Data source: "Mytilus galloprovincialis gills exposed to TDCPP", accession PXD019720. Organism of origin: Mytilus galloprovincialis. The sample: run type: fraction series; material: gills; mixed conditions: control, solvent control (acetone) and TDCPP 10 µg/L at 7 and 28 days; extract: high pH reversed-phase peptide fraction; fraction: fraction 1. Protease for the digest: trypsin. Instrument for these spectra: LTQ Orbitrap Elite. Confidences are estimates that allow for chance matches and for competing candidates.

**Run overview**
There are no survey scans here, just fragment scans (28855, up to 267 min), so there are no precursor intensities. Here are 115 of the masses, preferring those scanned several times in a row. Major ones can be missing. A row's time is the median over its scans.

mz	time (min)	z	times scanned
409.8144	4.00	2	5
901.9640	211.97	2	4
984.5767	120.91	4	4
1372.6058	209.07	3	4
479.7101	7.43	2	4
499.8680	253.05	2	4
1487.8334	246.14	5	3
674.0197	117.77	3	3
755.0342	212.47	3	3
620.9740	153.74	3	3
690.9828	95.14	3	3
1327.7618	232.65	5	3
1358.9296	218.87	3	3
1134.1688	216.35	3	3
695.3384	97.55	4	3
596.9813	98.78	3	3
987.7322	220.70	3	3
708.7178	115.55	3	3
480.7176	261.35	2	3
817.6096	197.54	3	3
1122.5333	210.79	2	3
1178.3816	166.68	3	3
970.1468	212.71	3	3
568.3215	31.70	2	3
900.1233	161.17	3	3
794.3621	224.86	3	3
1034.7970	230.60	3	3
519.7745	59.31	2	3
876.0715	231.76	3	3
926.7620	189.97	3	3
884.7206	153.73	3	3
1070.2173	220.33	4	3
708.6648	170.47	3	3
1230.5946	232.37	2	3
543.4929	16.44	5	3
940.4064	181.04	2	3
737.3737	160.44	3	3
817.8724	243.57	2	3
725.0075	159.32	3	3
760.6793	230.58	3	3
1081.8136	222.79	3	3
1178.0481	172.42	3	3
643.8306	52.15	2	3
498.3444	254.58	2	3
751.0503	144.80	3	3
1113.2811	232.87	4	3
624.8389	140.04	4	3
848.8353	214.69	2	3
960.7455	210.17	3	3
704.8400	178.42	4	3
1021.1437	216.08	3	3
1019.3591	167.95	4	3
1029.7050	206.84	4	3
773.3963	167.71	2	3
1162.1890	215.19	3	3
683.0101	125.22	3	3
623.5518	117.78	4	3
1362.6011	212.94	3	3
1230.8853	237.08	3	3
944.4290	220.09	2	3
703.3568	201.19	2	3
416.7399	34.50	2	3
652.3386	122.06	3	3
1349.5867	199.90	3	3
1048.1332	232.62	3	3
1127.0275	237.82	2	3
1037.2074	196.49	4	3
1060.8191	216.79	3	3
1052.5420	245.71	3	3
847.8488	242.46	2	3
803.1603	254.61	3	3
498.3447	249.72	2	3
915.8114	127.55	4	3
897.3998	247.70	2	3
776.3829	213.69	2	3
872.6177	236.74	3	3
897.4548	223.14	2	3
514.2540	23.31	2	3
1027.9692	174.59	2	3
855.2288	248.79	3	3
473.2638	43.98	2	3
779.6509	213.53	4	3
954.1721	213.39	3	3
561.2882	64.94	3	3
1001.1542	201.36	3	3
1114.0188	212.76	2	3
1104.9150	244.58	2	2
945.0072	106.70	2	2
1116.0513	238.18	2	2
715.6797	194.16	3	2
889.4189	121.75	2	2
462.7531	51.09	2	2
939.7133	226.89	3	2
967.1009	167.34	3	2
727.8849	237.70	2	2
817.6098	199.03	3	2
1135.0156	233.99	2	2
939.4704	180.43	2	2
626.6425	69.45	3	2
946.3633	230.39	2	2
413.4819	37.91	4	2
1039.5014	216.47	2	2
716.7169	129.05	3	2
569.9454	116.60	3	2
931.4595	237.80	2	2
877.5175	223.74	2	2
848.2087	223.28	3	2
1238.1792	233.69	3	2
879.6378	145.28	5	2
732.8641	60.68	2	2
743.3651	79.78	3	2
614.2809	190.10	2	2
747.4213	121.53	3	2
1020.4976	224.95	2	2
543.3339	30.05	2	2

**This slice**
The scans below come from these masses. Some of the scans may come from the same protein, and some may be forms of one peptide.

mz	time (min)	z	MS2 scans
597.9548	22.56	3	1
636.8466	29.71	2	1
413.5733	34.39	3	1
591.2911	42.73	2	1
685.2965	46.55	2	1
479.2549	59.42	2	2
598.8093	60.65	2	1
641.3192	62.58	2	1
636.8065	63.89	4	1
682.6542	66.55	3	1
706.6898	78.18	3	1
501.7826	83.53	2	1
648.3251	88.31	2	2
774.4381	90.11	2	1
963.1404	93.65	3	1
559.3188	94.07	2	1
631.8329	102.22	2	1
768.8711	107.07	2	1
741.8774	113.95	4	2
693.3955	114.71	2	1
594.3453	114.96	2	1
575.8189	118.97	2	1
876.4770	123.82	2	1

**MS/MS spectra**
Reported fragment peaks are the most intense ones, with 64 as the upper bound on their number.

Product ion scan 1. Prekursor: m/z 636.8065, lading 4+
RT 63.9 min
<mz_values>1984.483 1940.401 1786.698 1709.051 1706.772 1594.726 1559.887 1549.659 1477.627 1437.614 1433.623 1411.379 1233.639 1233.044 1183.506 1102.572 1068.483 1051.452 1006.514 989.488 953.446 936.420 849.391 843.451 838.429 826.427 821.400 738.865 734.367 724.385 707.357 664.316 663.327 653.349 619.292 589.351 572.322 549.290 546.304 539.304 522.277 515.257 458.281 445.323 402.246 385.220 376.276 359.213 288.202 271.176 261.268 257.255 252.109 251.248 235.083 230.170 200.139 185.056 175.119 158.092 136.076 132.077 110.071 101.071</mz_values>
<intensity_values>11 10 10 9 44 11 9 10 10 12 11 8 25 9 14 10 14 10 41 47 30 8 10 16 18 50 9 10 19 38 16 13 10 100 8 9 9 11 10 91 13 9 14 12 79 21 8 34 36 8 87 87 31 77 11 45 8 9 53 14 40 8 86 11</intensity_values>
Candidate sequences:
* (+229.16)-EVNRDYINQDDDNANHNLR (prob. 99%)
From: Nicotinamide mononucleotide adenylyltransferase (MGAL_10B009815, A0A8B6DZF1)
Annotated peaks: imm Q 101.071, imm H 110.071, imm Y 136.076, y1-NH3 158.092, y1 175.119, intact tag 230.170, int. NH 252.109, y2-NH3 271.176, y2 288.202, b1 359.213, y3-NH3 385.220, y3 402.246, b2 458.281, y4-NH3 522.277, y4 539.304, b3 572.322, y5 653.349, y6-NH3 707.357, y6 724.385, b10(2+) 738.865, y7-NH3 821.400, b5-NH3 826.427, y7 838.429, b5 843.451, y8-NH3 936.420, y8 953.446, b6-NH3 989.488, b6 1006.514, y9-NH3 1051.452, y9 1068.483, b7-NH3 1102.572, y10 1183.506, b8 1233.639, b12 1706.772

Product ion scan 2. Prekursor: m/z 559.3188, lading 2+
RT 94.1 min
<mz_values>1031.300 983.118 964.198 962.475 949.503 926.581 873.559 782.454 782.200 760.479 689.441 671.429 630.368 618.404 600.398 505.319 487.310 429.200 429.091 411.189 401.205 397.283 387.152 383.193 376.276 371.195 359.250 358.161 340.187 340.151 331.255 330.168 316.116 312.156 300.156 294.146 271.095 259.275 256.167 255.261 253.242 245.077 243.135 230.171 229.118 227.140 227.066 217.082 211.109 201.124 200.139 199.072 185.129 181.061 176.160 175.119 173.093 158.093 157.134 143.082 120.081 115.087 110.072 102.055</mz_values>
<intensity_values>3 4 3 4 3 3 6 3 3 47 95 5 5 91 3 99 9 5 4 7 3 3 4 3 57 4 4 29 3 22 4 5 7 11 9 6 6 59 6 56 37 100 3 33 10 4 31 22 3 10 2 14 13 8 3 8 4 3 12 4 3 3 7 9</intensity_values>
Candidate sequences:
* EDLAALEK(+229.16) (prob. 99%)
From: Tubulin alpha chain (MGAL_10B003789, A0A8B6G8A7)
Annotated peaks: a1 102.055, int. AA-CO 115.087, int. AA 143.082, int. LA-CO 157.134, int. LA 185.129, int. DL-CO 201.124, a2 217.082, b2-H2O 227.066, int. DL 229.118, intact tag 230.171, int. LE 243.135, b2 245.077, int. LAA 256.167, int. DLA 300.156, a3 330.168, b3-H2O 340.151, b3 358.161, y1-NH3 359.250, int. DLAA 371.195, y1 376.276, a4 401.205, b4-H2O 411.189, b4 429.200, y2-H2O 487.310, y2 505.319, y3-H2O 600.398, y3 618.404, y4-H2O 671.429, y4 689.441, y5 760.479, y6 873.559

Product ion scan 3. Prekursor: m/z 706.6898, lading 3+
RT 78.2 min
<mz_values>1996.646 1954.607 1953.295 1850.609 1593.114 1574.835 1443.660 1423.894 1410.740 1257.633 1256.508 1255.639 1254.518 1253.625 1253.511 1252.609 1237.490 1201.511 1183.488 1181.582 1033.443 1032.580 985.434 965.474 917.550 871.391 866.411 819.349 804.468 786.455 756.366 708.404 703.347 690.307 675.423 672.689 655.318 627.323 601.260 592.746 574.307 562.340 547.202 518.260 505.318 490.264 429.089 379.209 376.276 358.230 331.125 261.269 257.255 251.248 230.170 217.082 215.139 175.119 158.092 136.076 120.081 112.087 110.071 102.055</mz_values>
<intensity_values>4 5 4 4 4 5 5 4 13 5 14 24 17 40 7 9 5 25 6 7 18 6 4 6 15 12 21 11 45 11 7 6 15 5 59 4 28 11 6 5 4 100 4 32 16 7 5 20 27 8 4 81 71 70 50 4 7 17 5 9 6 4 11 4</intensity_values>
Candidate sequences:
* (+229.16)-QC(+57.02)HTDNTDIEIGEK(+229.16) (prob. 99%)
From: Nucleolin (MGAL_10B010794, A0A8B6CDF0)
Annotated peaks: imm E 102.055, imm H 110.071, int. TD 217.082, intact tag 230.170, int. TDN 331.125, b1 358.230, y1 376.276, a2 490.264, y2 505.318, b2 518.260, y3 562.340, b8-NH3(2+) 592.746, b8(2+) 601.260, a3 627.323, b3 655.318, y4 675.423, b4 756.366, y5-H2O 786.455, y5 804.468, b5 871.391, y6 917.550, b6 985.434, y7 1032.580, b8 1201.511

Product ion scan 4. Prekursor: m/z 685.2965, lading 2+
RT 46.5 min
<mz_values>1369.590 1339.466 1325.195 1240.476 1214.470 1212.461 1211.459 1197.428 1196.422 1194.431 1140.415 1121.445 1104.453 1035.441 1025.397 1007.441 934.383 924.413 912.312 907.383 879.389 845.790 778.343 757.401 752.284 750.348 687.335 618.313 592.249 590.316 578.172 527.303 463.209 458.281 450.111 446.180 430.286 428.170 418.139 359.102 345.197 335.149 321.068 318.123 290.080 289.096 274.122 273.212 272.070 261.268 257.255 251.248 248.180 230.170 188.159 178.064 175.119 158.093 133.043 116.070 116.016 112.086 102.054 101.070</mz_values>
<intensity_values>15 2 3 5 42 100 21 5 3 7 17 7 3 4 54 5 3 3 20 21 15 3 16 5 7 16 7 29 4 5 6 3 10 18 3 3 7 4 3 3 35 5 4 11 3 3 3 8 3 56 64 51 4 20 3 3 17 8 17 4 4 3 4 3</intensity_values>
Candidate sequences:
* (+229.16)-DIC(+57.02)C(+57.02)EQC(+57.02)R (prob. 99%)
From: Uncharacterized protein (MGAL_10B071617, A0A8B6BS24)
Annotated peaks: imm Q 101.070, imm E 102.054, imm R-NH3 112.086, imm C(cam) 133.043, y1-NH3 158.093, y1 175.119, intact tag 230.170, y2-NH3 318.123, y2 335.149, b1 345.197, int. C(+57.02)EQ 418.139, a2 430.286, y3-NH3 446.180, int. C(+57.02)C(+57.02)E 450.111, b2 458.281, y3 463.209, int. C(+57.02)C(+57.02)EQ 578.172, a3 590.316, y4 592.249, b3 618.313, a4 750.348, y5 752.284, b4 778.343, a5 879.389, b5 907.383, y6 912.312, y7 1025.397, b6 1035.441, precursor 1369.590

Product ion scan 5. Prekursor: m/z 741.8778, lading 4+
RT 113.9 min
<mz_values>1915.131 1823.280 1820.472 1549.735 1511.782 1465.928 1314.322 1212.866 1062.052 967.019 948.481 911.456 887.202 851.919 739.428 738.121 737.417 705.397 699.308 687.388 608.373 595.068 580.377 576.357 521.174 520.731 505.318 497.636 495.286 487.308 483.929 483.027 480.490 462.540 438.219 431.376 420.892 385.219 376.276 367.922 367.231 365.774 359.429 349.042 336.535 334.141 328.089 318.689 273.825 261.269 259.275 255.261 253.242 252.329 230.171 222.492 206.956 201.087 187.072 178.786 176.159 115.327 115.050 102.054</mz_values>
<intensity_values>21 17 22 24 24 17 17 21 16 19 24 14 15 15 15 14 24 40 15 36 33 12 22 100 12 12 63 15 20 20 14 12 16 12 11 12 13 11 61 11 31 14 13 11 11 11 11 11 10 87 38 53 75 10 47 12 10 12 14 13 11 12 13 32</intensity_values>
Candidate sequences:
* (+229.16)-HAGIEMAK(+229.16)EEFGEEGGEEAEK(+229.16) (prob. 90%)
From: Uncharacterized protein (MGAL_10B083169, A0A8B6CU91)
Annotated peaks: imm E 102.054, intact tag 230.171, int. EFG 334.141, b1 367.231, y1 376.276, y2-H2O 487.308, b3 495.286, y2 505.318, y3 576.357, a4 580.377, b4 608.373, y4-H2O 687.388, y4 705.397, b5 737.417, y7 948.481

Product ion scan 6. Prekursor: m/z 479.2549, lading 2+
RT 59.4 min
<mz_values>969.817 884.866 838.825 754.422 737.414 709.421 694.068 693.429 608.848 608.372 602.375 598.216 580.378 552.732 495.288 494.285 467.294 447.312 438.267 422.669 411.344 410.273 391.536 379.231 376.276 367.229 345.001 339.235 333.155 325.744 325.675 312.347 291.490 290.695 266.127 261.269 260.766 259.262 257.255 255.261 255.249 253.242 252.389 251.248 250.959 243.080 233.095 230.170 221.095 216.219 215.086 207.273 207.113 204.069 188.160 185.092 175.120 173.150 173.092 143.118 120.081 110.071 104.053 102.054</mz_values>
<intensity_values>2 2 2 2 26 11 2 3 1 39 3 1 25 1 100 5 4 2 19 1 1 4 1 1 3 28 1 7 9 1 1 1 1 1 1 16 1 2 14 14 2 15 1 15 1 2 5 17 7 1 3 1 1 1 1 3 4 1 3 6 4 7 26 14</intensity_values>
Relative to scan 5, this peptide measures about 2006.99 Da lighter. Recurring here: that scan's b1, b3, b4 and b5.
Candidate sequences:
* (+229.16)-HAGIEMA (prob. 80%)
From: Uncharacterized protein (MGAL_10B083169, A0A8B6CU91), if the peptide is right
Annotated peaks: imm E 102.054, imm M 104.053, imm H 110.071, y2 221.095, intact tag 230.170, a1 339.235, b1 367.229, a2 410.273, b2 438.267, a3 467.294, b3 495.288, a4 580.378, b4 608.372, a5 709.421, b5 737.414

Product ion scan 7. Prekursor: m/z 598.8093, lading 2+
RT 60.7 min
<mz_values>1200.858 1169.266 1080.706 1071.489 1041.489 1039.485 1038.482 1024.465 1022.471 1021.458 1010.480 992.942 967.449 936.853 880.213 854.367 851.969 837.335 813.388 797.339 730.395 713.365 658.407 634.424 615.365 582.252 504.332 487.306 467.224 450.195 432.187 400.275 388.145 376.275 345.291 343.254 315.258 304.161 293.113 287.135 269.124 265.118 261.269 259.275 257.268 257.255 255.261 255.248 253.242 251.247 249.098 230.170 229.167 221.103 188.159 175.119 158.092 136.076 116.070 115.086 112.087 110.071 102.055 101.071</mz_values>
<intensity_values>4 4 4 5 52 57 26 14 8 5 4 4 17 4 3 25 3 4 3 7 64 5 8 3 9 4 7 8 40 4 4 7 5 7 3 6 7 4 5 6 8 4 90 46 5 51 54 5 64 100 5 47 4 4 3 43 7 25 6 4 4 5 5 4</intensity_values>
Candidate sequences:
* (+229.16)-IGSQDYER (prob. 99%)
From: Sperm-associated antigen 17 (MGAL_10B059837, A0A8B6EU46)
Annotated peaks: imm Q 101.071, imm E 102.055, imm R-NH3 112.087, imm Y 136.076, y1-NH3 158.092, y1 175.119, intact tag 230.170, y2-NH3 287.135, y2 304.161, a1 315.258, b1 343.254, int. GSQD 388.145, b2 400.275, y3-NH3 450.195, y3 467.224, b3 487.306, y4 582.252, b4 615.365, b5-NH3 713.365, b5 730.395, y6 797.339, y7-NH3 837.335, y7 854.367

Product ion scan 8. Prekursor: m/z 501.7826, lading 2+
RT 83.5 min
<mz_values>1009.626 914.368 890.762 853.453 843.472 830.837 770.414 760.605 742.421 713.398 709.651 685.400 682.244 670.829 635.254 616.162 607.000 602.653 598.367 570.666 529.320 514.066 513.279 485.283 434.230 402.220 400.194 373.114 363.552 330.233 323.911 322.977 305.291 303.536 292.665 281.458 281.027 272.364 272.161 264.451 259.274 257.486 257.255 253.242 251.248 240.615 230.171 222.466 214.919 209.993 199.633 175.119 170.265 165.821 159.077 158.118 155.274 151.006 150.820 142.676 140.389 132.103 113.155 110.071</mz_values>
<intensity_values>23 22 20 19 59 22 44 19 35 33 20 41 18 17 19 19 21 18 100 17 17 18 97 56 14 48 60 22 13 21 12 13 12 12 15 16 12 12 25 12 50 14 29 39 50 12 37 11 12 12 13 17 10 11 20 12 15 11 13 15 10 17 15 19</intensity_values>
Candidate sequences:
* RDQLISGTI (prob. 98%)
From: Sperm-associated antigen 17 (MGAL_10B059837, A0A8B6EU46)
Annotated peaks: y1 132.103, y3-H2O 272.161, b3 400.194, a4 485.283, b4 513.279, a6 685.400, b6 713.398, a7 742.421, b7 770.414, b8-H2O 853.453

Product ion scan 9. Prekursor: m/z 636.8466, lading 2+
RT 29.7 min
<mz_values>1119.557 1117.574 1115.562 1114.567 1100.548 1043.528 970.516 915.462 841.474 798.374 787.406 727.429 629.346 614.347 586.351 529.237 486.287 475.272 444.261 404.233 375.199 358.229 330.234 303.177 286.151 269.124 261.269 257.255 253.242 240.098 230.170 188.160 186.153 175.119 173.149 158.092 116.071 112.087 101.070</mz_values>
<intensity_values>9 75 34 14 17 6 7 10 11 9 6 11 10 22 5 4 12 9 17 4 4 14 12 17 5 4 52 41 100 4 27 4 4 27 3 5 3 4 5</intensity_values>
Candidate sequences:
* (+229.16)-QQVQQEQR (prob. 75%)
From: Chromatin assembly factor 1 subunit B (MGAL_10B047251, A0A8B6ESH9), if the peptide is right
Annotated peaks: imm Q 101.070, imm R-NH3 112.087, y1-NH3 158.092, y1 175.119, intact tag 230.170, y2-NH3 286.151, y2 303.177, a1 330.234, b1 358.229, b2 486.287, y6 787.406, b5 841.474, y7 915.462, b6 970.516

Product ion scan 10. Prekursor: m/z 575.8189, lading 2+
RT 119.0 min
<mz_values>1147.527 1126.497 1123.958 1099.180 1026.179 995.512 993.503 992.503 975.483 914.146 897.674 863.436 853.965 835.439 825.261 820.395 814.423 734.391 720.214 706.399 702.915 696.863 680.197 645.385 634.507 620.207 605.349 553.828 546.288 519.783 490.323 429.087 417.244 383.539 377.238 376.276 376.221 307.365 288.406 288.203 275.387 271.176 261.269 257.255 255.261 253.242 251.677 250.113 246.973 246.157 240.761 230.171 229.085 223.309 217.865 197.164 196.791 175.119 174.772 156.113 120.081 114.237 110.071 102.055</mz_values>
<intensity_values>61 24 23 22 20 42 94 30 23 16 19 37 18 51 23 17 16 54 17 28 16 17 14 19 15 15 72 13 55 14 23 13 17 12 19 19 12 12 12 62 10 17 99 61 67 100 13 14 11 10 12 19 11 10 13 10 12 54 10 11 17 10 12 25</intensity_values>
Candidate sequences:
* (+229.16)-FLDEEIR (prob. 98%)
From: Reverse transcriptase domain-containing protein (MGAL_10B089913, A0A8B6BZ12)
Annotated peaks: imm E 102.055, imm F 120.081, y1 175.119, intact tag 230.171, y2-NH3 271.176, y2 288.203, b1 377.238, y3 417.244, b2 490.323, y4 546.288, b3 605.349, a4 706.399, b4 734.391, a5 835.439, b5 863.436

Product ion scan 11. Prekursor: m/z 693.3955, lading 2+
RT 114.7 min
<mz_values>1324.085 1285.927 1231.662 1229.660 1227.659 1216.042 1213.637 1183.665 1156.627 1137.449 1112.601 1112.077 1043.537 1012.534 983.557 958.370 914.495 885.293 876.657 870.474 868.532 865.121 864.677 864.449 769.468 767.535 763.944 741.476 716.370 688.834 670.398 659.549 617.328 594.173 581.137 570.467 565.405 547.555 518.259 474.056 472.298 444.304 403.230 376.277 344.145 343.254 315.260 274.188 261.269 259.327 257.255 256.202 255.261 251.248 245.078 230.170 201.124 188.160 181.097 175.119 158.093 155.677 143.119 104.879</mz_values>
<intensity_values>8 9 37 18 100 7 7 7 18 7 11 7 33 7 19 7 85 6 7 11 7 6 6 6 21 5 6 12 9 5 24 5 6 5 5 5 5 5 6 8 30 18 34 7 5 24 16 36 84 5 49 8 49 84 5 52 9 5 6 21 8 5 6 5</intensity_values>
Candidate sequences:
* (+229.16)-LEPTVVDEVR (prob. 99%)
From: Tubulin alpha chain (MGAL_10B003789, A0A8B6G8A7)
Annotated peaks: y1-NH3 158.093, y1 175.119, intact tag 230.170, y2 274.188, a1 315.260, b1 343.254, int. VDE 344.145, y3 403.230, a2 444.304, b2 472.298, y4 518.259, y5 617.328, b4 670.398, a5 741.476, b5 769.468, b6 868.532, y8 914.495, b7 983.557, y9 1043.537, b8 1112.601

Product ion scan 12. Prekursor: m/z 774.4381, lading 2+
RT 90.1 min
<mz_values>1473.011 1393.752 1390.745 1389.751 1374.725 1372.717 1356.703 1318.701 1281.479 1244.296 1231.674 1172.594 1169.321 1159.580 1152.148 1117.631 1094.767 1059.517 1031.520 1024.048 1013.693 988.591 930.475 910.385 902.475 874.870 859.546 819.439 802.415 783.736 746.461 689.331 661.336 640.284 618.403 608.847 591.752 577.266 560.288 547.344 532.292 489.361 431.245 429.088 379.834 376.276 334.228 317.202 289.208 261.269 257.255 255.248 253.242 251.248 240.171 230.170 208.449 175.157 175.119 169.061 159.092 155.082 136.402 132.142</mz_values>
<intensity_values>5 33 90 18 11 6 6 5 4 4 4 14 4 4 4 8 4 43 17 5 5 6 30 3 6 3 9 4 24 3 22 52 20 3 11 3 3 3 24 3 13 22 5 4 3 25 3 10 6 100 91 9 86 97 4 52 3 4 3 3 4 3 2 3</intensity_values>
Candidate sequences:
* (+229.16)-SNEEIQEIK(+229.16) (prob. 99%)
From: Annexin (MGAL_10B044679, A0A8B6DAC4)
Annotated peaks: intact tag 230.170, a1 289.208, b1 317.202, y1 376.276, b2 431.245, y2 489.361, a3 532.292, b3 560.288, y3 618.403, a4 661.336, b4 689.331, y4 746.461, b5 802.415, y5 859.546, a6 902.475, b6 930.475, y6 988.591, a7 1031.520, b7 1059.517, y7 1117.631, b8 1172.594, y8 1231.674

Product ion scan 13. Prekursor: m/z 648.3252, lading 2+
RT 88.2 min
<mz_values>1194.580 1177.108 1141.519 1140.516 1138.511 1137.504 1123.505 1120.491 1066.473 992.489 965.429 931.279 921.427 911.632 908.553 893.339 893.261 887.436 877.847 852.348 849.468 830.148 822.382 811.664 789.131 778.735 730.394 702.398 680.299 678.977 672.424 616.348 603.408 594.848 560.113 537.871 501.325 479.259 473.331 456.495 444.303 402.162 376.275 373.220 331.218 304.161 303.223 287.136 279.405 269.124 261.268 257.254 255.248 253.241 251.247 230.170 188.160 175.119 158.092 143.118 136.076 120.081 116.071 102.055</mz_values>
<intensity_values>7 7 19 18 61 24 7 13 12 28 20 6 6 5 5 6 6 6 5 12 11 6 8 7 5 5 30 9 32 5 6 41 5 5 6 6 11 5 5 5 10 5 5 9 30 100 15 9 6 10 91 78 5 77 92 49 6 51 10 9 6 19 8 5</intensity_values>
Candidate sequences:
* (+229.16)-TLGDNFDER (prob. 99%)
From: BEACH domain-containing protein (MGAL_10B025044, A0A8B6EES1)
Annotated peaks: imm E 102.055, imm F 120.081, y1-NH3 158.092, y1 175.119, intact tag 230.170, y2-NH3 287.136, a1 303.223, y2 304.161, b1 331.218, y3-NH3 402.162, b2 444.303, a3 473.331, b3 501.325, b4 616.348, y5 680.299, a5 702.398, b5 730.394, y7 852.348, y8 965.429, b7 992.489

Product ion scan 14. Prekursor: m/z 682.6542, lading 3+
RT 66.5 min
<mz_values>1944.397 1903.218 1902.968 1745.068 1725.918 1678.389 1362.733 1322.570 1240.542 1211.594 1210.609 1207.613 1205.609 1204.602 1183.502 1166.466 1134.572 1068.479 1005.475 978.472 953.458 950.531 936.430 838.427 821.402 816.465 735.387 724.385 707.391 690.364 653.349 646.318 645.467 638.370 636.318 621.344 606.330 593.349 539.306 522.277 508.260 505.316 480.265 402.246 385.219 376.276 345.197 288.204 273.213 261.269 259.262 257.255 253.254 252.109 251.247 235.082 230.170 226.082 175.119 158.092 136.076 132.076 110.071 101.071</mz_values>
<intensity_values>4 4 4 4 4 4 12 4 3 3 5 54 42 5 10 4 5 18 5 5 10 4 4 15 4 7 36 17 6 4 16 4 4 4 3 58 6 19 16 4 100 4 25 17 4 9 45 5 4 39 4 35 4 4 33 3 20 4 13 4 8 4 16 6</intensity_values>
Compared with scan 1, this peptide measures about 498.26 Da lighter. Shared peaks include scan 1's y3, y4, y5, y6, y7, y8, y9 and y10. Moved by the same mass: that scan's b5 to 345.197 (b1 here), b6 to 508.260 (b2 here), b8 to 735.387 (b4 here).
Candidate sequences:
* (+229.16)-DYINQDDDNANHNLR (prob. 99%)
From: Nicotinamide mononucleotide adenylyltransferase (MGAL_10B009815, A0A8B6DZF1)
Annotated peaks: imm Q 101.071, imm H 110.071, imm Y 136.076, y1-NH3 158.092, y1 175.119, intact tag 230.170, int. NH 252.109, y2 288.204, b1 345.197, y3-NH3 385.219, y3 402.246, a2 480.265, b2 508.260, y4-NH3 522.277, y4 539.306, a3 593.349, b3 621.344, y5-NH3 636.318, y5 653.349, a4 707.391, y6 724.385, b4 735.387, y7-NH3 821.402, y7 838.427, y8 953.458, b6 978.472, y9 1068.479, y10 1183.502, b9 1322.570

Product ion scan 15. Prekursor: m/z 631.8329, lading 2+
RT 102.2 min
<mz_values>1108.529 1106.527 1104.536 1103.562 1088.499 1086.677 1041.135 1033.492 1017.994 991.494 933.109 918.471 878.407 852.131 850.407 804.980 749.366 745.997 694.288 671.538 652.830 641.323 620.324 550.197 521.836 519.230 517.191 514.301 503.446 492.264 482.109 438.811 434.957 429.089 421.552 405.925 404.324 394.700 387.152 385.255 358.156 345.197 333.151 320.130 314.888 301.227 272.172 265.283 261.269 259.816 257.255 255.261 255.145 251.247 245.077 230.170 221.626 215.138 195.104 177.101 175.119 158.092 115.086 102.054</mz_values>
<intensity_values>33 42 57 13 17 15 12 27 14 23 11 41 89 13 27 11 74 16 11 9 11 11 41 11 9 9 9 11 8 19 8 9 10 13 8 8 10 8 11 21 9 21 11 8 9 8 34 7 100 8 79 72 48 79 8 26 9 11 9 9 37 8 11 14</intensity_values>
Candidate sequences:
* (+229.16)-DFQEEIPR (prob. 99%)
From: Integrin-linked kinase (MGAL_10B056091, A0A8B6DHU9)
Annotated peaks: imm E 102.054, y1-NH3 158.092, y1 175.119, intact tag 230.170, y2-NH3 255.145, y2 272.172, b1 345.197, y3 385.255, int. QEE 387.152, b2 492.264, y4 514.301, b3 620.324, b4 749.366, b5 878.407, y7 918.471, b6 991.494

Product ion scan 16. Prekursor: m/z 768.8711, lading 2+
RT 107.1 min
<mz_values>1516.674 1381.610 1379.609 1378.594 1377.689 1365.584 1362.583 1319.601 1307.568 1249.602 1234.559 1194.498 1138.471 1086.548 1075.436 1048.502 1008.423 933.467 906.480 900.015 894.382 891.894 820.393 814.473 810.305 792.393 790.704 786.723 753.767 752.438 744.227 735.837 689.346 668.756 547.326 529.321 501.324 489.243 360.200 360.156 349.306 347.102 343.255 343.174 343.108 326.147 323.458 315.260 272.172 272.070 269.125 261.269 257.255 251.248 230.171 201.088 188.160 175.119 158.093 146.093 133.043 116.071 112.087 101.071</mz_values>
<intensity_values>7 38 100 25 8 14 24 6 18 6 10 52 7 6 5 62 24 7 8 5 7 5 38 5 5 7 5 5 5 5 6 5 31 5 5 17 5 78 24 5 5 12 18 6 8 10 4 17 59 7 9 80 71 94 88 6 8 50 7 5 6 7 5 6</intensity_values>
Candidate sequences:
* (+229.16)-IGEC(+57.02)MLDEGQR (prob. 99%)
From: Uncharacterized protein (MGAL_10B083169, A0A8B6CU91)
Annotated peaks: imm Q 101.071, imm R-NH3 112.087, imm C(cam) 133.043, y1-NH3 158.093, y1 175.119, intact tag 230.171, a1 315.260, y3-NH3 343.174, b1 343.255, int. GEC(+57.02) 347.102, int. MLD 360.156, y3 360.200, y4 489.243, a3 501.324, b3 529.321, b4 689.346, a5 792.393, b5 820.393, b6 933.467, y8 1008.423, b7 1048.502, y10 1194.498, b9 1234.559

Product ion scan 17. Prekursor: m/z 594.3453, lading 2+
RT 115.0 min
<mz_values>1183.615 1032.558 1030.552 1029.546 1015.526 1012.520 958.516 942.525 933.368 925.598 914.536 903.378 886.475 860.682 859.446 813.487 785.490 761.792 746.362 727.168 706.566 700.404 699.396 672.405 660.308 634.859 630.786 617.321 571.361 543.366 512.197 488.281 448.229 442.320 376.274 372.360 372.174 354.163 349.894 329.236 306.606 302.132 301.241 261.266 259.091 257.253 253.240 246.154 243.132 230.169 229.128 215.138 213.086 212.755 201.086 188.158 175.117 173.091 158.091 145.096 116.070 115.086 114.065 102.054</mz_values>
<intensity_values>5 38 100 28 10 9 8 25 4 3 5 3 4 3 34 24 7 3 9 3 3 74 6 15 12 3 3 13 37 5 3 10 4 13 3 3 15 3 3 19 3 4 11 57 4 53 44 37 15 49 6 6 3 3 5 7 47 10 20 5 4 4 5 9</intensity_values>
Candidate sequences:
* (+229.16)-VLEEIEAR (prob. 99%)
From: Protein lin-7 homolog (MGAL_10B090733, A0A8B6GKF6)
Annotated peaks: imm E 102.054, y1-NH3 158.091, y1 175.117, y2-NH3 229.128, intact tag 230.169, y2 246.154, a1 301.241, b1 329.236, int. LEE-H2O 354.163, int. LEE 372.174, b2 442.320, y4 488.281, a3 543.366, b3 571.361, y5 617.321, a4 672.405, b4 700.404, y6 746.362, a5 785.490, b5 813.487, y7 859.446, a6 914.536, b6 942.525

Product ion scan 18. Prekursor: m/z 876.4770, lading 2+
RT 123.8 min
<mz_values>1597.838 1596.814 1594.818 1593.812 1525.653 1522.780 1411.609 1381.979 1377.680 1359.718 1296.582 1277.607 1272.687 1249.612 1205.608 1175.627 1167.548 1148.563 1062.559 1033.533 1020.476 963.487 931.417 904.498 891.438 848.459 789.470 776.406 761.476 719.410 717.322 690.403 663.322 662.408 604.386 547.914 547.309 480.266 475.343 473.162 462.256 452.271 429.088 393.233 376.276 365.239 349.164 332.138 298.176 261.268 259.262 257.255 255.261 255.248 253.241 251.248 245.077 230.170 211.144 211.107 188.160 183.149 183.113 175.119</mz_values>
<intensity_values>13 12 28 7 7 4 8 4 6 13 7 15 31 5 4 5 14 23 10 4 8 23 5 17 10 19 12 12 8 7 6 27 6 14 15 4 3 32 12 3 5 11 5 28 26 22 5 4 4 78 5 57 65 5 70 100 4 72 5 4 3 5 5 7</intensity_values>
Candidate sequences:
* (+229.16)-YSPLVDEDEVK(+229.16) (prob. 99%)
From: glutamate dehydrogenase [NAD(P)(+)] (MGAL_10B037537, A0A8B6DR79)
Annotated peaks: intact tag 230.170, int. SPL 298.176, a1 365.239, y1 376.276, b1 393.233, a2 452.271, b2-H2O 462.256, y2 475.343, b2 480.266, y3 604.386, a4 662.408, b4 690.403, y4 719.410, a5 761.476, b5 789.470, y5 848.459, b6 904.498, y6 963.487, b7 1033.533, y7 1062.559, b8 1148.563, y8 1175.627, a9 1249.612, y9 1272.687, b9 1277.607, y10 1359.718

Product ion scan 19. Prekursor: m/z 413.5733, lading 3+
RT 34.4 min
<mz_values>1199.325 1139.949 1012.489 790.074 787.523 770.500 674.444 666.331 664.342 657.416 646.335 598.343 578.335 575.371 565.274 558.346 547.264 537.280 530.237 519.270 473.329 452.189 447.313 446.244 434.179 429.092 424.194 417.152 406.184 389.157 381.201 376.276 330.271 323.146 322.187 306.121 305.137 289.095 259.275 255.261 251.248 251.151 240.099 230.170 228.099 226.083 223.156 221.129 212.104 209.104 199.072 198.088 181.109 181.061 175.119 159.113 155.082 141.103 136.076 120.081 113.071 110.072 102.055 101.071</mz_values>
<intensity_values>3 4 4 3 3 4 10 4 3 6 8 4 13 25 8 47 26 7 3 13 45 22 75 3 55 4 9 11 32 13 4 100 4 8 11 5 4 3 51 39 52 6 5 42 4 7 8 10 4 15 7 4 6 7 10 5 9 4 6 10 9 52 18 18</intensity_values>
Candidate sequences:
* ENAHLVQAK(+229.16) (prob. 99%)
From: glutamate dehydrogenase [NAD(P)(+)] (MGAL_10B037537, A0A8B6DR79)
Annotated peaks: imm Q 101.071, a1 102.055, imm H 110.072, int. AH-CO 181.109, int. AH 209.104, int. HL-CO 223.156, b2-H2O 226.083, intact tag 230.170, int. HL 251.151, int. AHL 322.187, int. NAH 323.146, y1 376.276, a4 424.194, b4-H2O 434.179, y2 447.313, b4 452.189, a5 537.280, b5-H2O 547.264, y3-NH3 558.346, b5 565.274, y3 575.371, b6-H2O 646.335, y4-NH3 657.416, b6 664.342, y4 674.444, y5-NH3 770.500, y5 787.523

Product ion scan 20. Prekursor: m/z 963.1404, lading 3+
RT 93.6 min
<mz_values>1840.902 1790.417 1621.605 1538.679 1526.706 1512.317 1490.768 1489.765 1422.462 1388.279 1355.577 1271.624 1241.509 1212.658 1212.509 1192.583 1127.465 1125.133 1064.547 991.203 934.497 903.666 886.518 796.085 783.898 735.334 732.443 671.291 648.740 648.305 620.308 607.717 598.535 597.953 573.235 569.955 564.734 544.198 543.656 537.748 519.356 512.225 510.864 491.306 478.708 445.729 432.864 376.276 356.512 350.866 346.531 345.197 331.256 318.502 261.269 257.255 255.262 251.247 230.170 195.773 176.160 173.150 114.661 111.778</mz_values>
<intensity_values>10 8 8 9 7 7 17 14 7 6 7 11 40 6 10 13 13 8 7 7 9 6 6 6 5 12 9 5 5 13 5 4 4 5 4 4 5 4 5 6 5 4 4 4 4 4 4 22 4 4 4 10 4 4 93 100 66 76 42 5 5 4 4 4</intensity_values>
Candidate sequences:
* (+229.16)-DSSESNDYNPK(+229.16)EESDQIDK(+229.16) (prob. 99%)
From: Rieske domain-containing protein (MGAL_10B086507, A0A8B6CDT6)
Annotated peaks: intact tag 230.170, b1 345.197, y1 376.276, y2 491.306, a4 620.308, b4 648.305, y4 732.443, b5 735.334, y6 934.497, b8 1127.465, y8 1192.583, b9 1241.509

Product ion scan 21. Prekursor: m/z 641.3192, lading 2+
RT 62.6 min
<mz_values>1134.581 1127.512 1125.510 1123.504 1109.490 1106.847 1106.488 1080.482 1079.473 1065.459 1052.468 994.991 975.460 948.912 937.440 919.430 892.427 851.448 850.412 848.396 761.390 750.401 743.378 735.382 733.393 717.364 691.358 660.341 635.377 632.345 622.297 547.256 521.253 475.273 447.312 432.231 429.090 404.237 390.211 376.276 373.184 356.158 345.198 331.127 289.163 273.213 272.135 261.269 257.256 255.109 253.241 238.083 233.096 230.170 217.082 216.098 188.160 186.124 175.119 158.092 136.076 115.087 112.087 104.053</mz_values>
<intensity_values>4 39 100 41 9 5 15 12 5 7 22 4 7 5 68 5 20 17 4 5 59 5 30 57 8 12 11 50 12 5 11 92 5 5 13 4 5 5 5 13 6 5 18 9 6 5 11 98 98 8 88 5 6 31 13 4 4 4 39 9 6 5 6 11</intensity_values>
Candidate sequences:
* (+229.16)-DSDITMTNR (prob. 99%)
From: Rieske domain-containing protein (MGAL_10B086507, A0A8B6CDT6)
Annotated peaks: imm M 104.053, imm R-NH3 112.087, y1-NH3 158.092, y1 175.119, int. TN 216.098, intact tag 230.170, int. TM 233.096, y2-NH3 272.135, y2 289.163, b1 345.198, y3-NH3 373.184, y3 390.211, a2 404.237, b2 432.231, y4 521.253, b3 547.256, y5 622.297, a4 632.345, b4 660.341, y6-H2O 717.364, a5 733.393, y6 735.382, b5-H2O 743.378, b5 761.390, y7 850.412, b6 892.427, y8-H2O 919.430, y8 937.440, b7-H2O 975.460

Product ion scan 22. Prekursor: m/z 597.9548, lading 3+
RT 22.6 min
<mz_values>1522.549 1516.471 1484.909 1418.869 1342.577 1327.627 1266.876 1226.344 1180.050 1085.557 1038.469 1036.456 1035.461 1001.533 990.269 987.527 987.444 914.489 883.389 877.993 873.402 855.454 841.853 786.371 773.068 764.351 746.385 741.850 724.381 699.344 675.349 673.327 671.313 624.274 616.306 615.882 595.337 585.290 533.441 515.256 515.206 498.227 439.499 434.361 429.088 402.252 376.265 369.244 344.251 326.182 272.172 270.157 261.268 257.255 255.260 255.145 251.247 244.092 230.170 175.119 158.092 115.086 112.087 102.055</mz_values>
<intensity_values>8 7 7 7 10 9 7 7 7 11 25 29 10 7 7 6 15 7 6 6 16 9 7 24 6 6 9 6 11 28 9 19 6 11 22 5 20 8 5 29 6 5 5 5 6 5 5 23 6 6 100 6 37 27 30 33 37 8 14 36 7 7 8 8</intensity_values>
Candidate sequences:
* (+229.16)-RPEENSSM(+15.99)TNEPR (prob. 90%)
From: Plasminogen activator inhibitor 1 RNA-binding protein (MGAL_10B089879, A0A8B6ER32)
Annotated peaks: imm E 102.055, imm R-NH3 112.087, y1-NH3 158.092, y1 175.119, intact tag 230.170, y2-NH3 255.145, y2 272.172, y4-NH3 498.227, y4 515.256, b3-NH3 595.337, y5 616.306, y6-CH4SO 699.344, b4-NH3 724.381, y7-CH4SO 786.371, b5 855.454, y8-CH4SO 873.402, y9-CH4SO 987.444

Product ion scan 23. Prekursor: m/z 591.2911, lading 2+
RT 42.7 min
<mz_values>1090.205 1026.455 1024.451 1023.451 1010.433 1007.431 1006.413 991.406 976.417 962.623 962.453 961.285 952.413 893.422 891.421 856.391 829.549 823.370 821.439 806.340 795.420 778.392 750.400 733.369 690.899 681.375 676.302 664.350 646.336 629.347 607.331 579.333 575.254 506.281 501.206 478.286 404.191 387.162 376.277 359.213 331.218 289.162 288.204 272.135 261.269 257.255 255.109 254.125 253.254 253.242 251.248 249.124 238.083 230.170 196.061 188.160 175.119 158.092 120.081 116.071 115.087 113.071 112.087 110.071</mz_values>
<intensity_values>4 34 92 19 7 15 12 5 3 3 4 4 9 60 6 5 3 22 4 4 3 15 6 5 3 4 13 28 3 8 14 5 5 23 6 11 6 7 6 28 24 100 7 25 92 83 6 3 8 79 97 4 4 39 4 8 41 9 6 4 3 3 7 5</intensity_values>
Candidate sequences:
* (+229.16)-EFTGNDNR (prob. 99%)
From: Rieske domain-containing protein (MGAL_10B086507, A0A8B6CDT6)
Annotated peaks: imm R-NH3 112.087, imm F 120.081, y1-NH3 158.092, y1 175.119, intact tag 230.170, y2-NH3 272.135, y2 289.162, a1 331.218, b1 359.213, y3-NH3 387.162, y3 404.191, a2 478.286, y4-NH3 501.206, b2 506.281, y5 575.254, a3 579.333, b3 607.331, b4-H2O 646.336, b4 664.350, y6 676.302, a5 750.400, b5 778.392, y7-NH3 806.340, y7 823.370, b6 893.422

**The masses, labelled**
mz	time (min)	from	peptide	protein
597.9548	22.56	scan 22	(+229.16)-RPEENSSM(+15.99)TNEPR	Plasminogen activator inhibitor 1 RNA-binding protein (A0A8B6ER32)
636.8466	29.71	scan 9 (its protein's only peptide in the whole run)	(+229.16)-QQVQQEQR (uncertain)	Chromatin assembly factor 1 subunit B (A0A8B6ESH9), if the peptide is right (rests on one peptide)
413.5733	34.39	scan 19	ENAHLVQAK(+229.16)	glutamate dehydrogenase [NAD(P)(+)] (A0A8B6DR79)
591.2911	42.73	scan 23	(+229.16)-EFTGNDNR	Rieske domain-containing protein (A0A8B6CDT6)
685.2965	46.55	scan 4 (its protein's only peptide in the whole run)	(+229.16)-DIC(+57.02)C(+57.02)EQC(+57.02)R	Uncharacterized protein (A0A8B6BS24) (rests on one peptide)
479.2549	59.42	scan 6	(+229.16)-HAGIEMA (uncertain)	Uncharacterized protein (A0A8B6CU91), if the peptide is right
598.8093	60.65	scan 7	(+229.16)-IGSQDYER	Sperm-associated antigen 17 (A0A8B6EU46)
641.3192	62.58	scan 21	(+229.16)-DSDITMTNR	Rieske domain-containing protein (A0A8B6CDT6)
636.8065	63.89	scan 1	(+229.16)-EVNRDYINQDDDNANHNLR	Nicotinamide mononucleotide adenylyltransferase (A0A8B6DZF1)
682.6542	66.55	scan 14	(+229.16)-DYINQDDDNANHNLR	Nicotinamide mononucleotide adenylyltransferase (A0A8B6DZF1)
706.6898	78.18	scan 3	(+229.16)-QC(+57.02)HTDNTDIEIGEK(+229.16)	Nucleolin (A0A8B6CDF0)
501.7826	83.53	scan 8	RDQLISGTI	Sperm-associated antigen 17 (A0A8B6EU46)
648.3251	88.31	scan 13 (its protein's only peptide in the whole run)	(+229.16)-TLGDNFDER	BEACH domain-containing protein (A0A8B6EES1) (rests on one peptide)
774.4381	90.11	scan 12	(+229.16)-SNEEIQEIK(+229.16)	Annexin (A0A8B6DAC4)
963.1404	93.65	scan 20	(+229.16)-DSSESNDYNPK(+229.16)EESDQIDK(+229.16)	Rieske domain-containing protein (A0A8B6CDT6)
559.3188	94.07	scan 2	EDLAALEK(+229.16)	Tubulin alpha chain (A0A8B6G8A7)
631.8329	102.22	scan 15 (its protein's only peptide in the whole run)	(+229.16)-DFQEEIPR	Integrin-linked kinase (A0A8B6DHU9) (rests on one peptide)
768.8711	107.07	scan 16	(+229.16)-IGEC(+57.02)MLDEGQR	Uncharacterized protein (A0A8B6CU91)
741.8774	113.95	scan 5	(+229.16)-HAGIEMAK(+229.16)EEFGEEGGEEAEK(+229.16)	Uncharacterized protein (A0A8B6CU91)
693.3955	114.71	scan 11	(+229.16)-LEPTVVDEVR	Tubulin alpha chain (A0A8B6G8A7)
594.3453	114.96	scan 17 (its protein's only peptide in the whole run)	(+229.16)-VLEEIEAR	Protein lin-7 homolog (A0A8B6GKF6) (rests on one peptide)
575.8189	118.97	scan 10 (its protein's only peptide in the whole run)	(+229.16)-FLDEEIR	Reverse transcriptase domain-containing protein (A0A8B6BZ12) (rests on one peptide)
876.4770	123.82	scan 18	(+229.16)-YSPLVDEDEVK(+229.16)	glutamate dehydrogenase [NAD(P)(+)] (A0A8B6DR79)

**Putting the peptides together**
- Scans 1 and 14: 2 peptides of Nicotinamide mononucleotide adenylyltransferase (MGAL_10B009815, A0A8B6DZF1). These scans cover residues 124-142 of its 157 residues.
- Scans 2 and 11: 2 peptides of Tubulin alpha chain (MGAL_10B003789, A0A8B6G8A7). These scans cover residues 70-79 and 423-430 of its 450 residues.
- Scans 5 and 16: 2 peptides of Uncharacterized protein (MGAL_10B083169, A0A8B6CU91). These scans cover residues 76-96 and 109-119 of its 242 residues. Scan 6 may belong here too.
- Scans 7 and 8: 2 peptides of Sperm-associated antigen 17 (MGAL_10B059837, A0A8B6EU46). These scans cover residues 238-245 and 2302-2310 of its 2310 residues.
- Scans 18 and 19: 2 peptides of glutamate dehydrogenase [NAD(P)(+)] (MGAL_10B037537, A0A8B6DR79). These scans cover residues 136-146 and 375-383 of its 542 residues.
- Scans 20, 21 and 23: 3 peptides of Rieske domain-containing protein (MGAL_10B086507, A0A8B6CDT6). These scans cover residues 129-147, 722-729 and 778-786 of its 939 residues.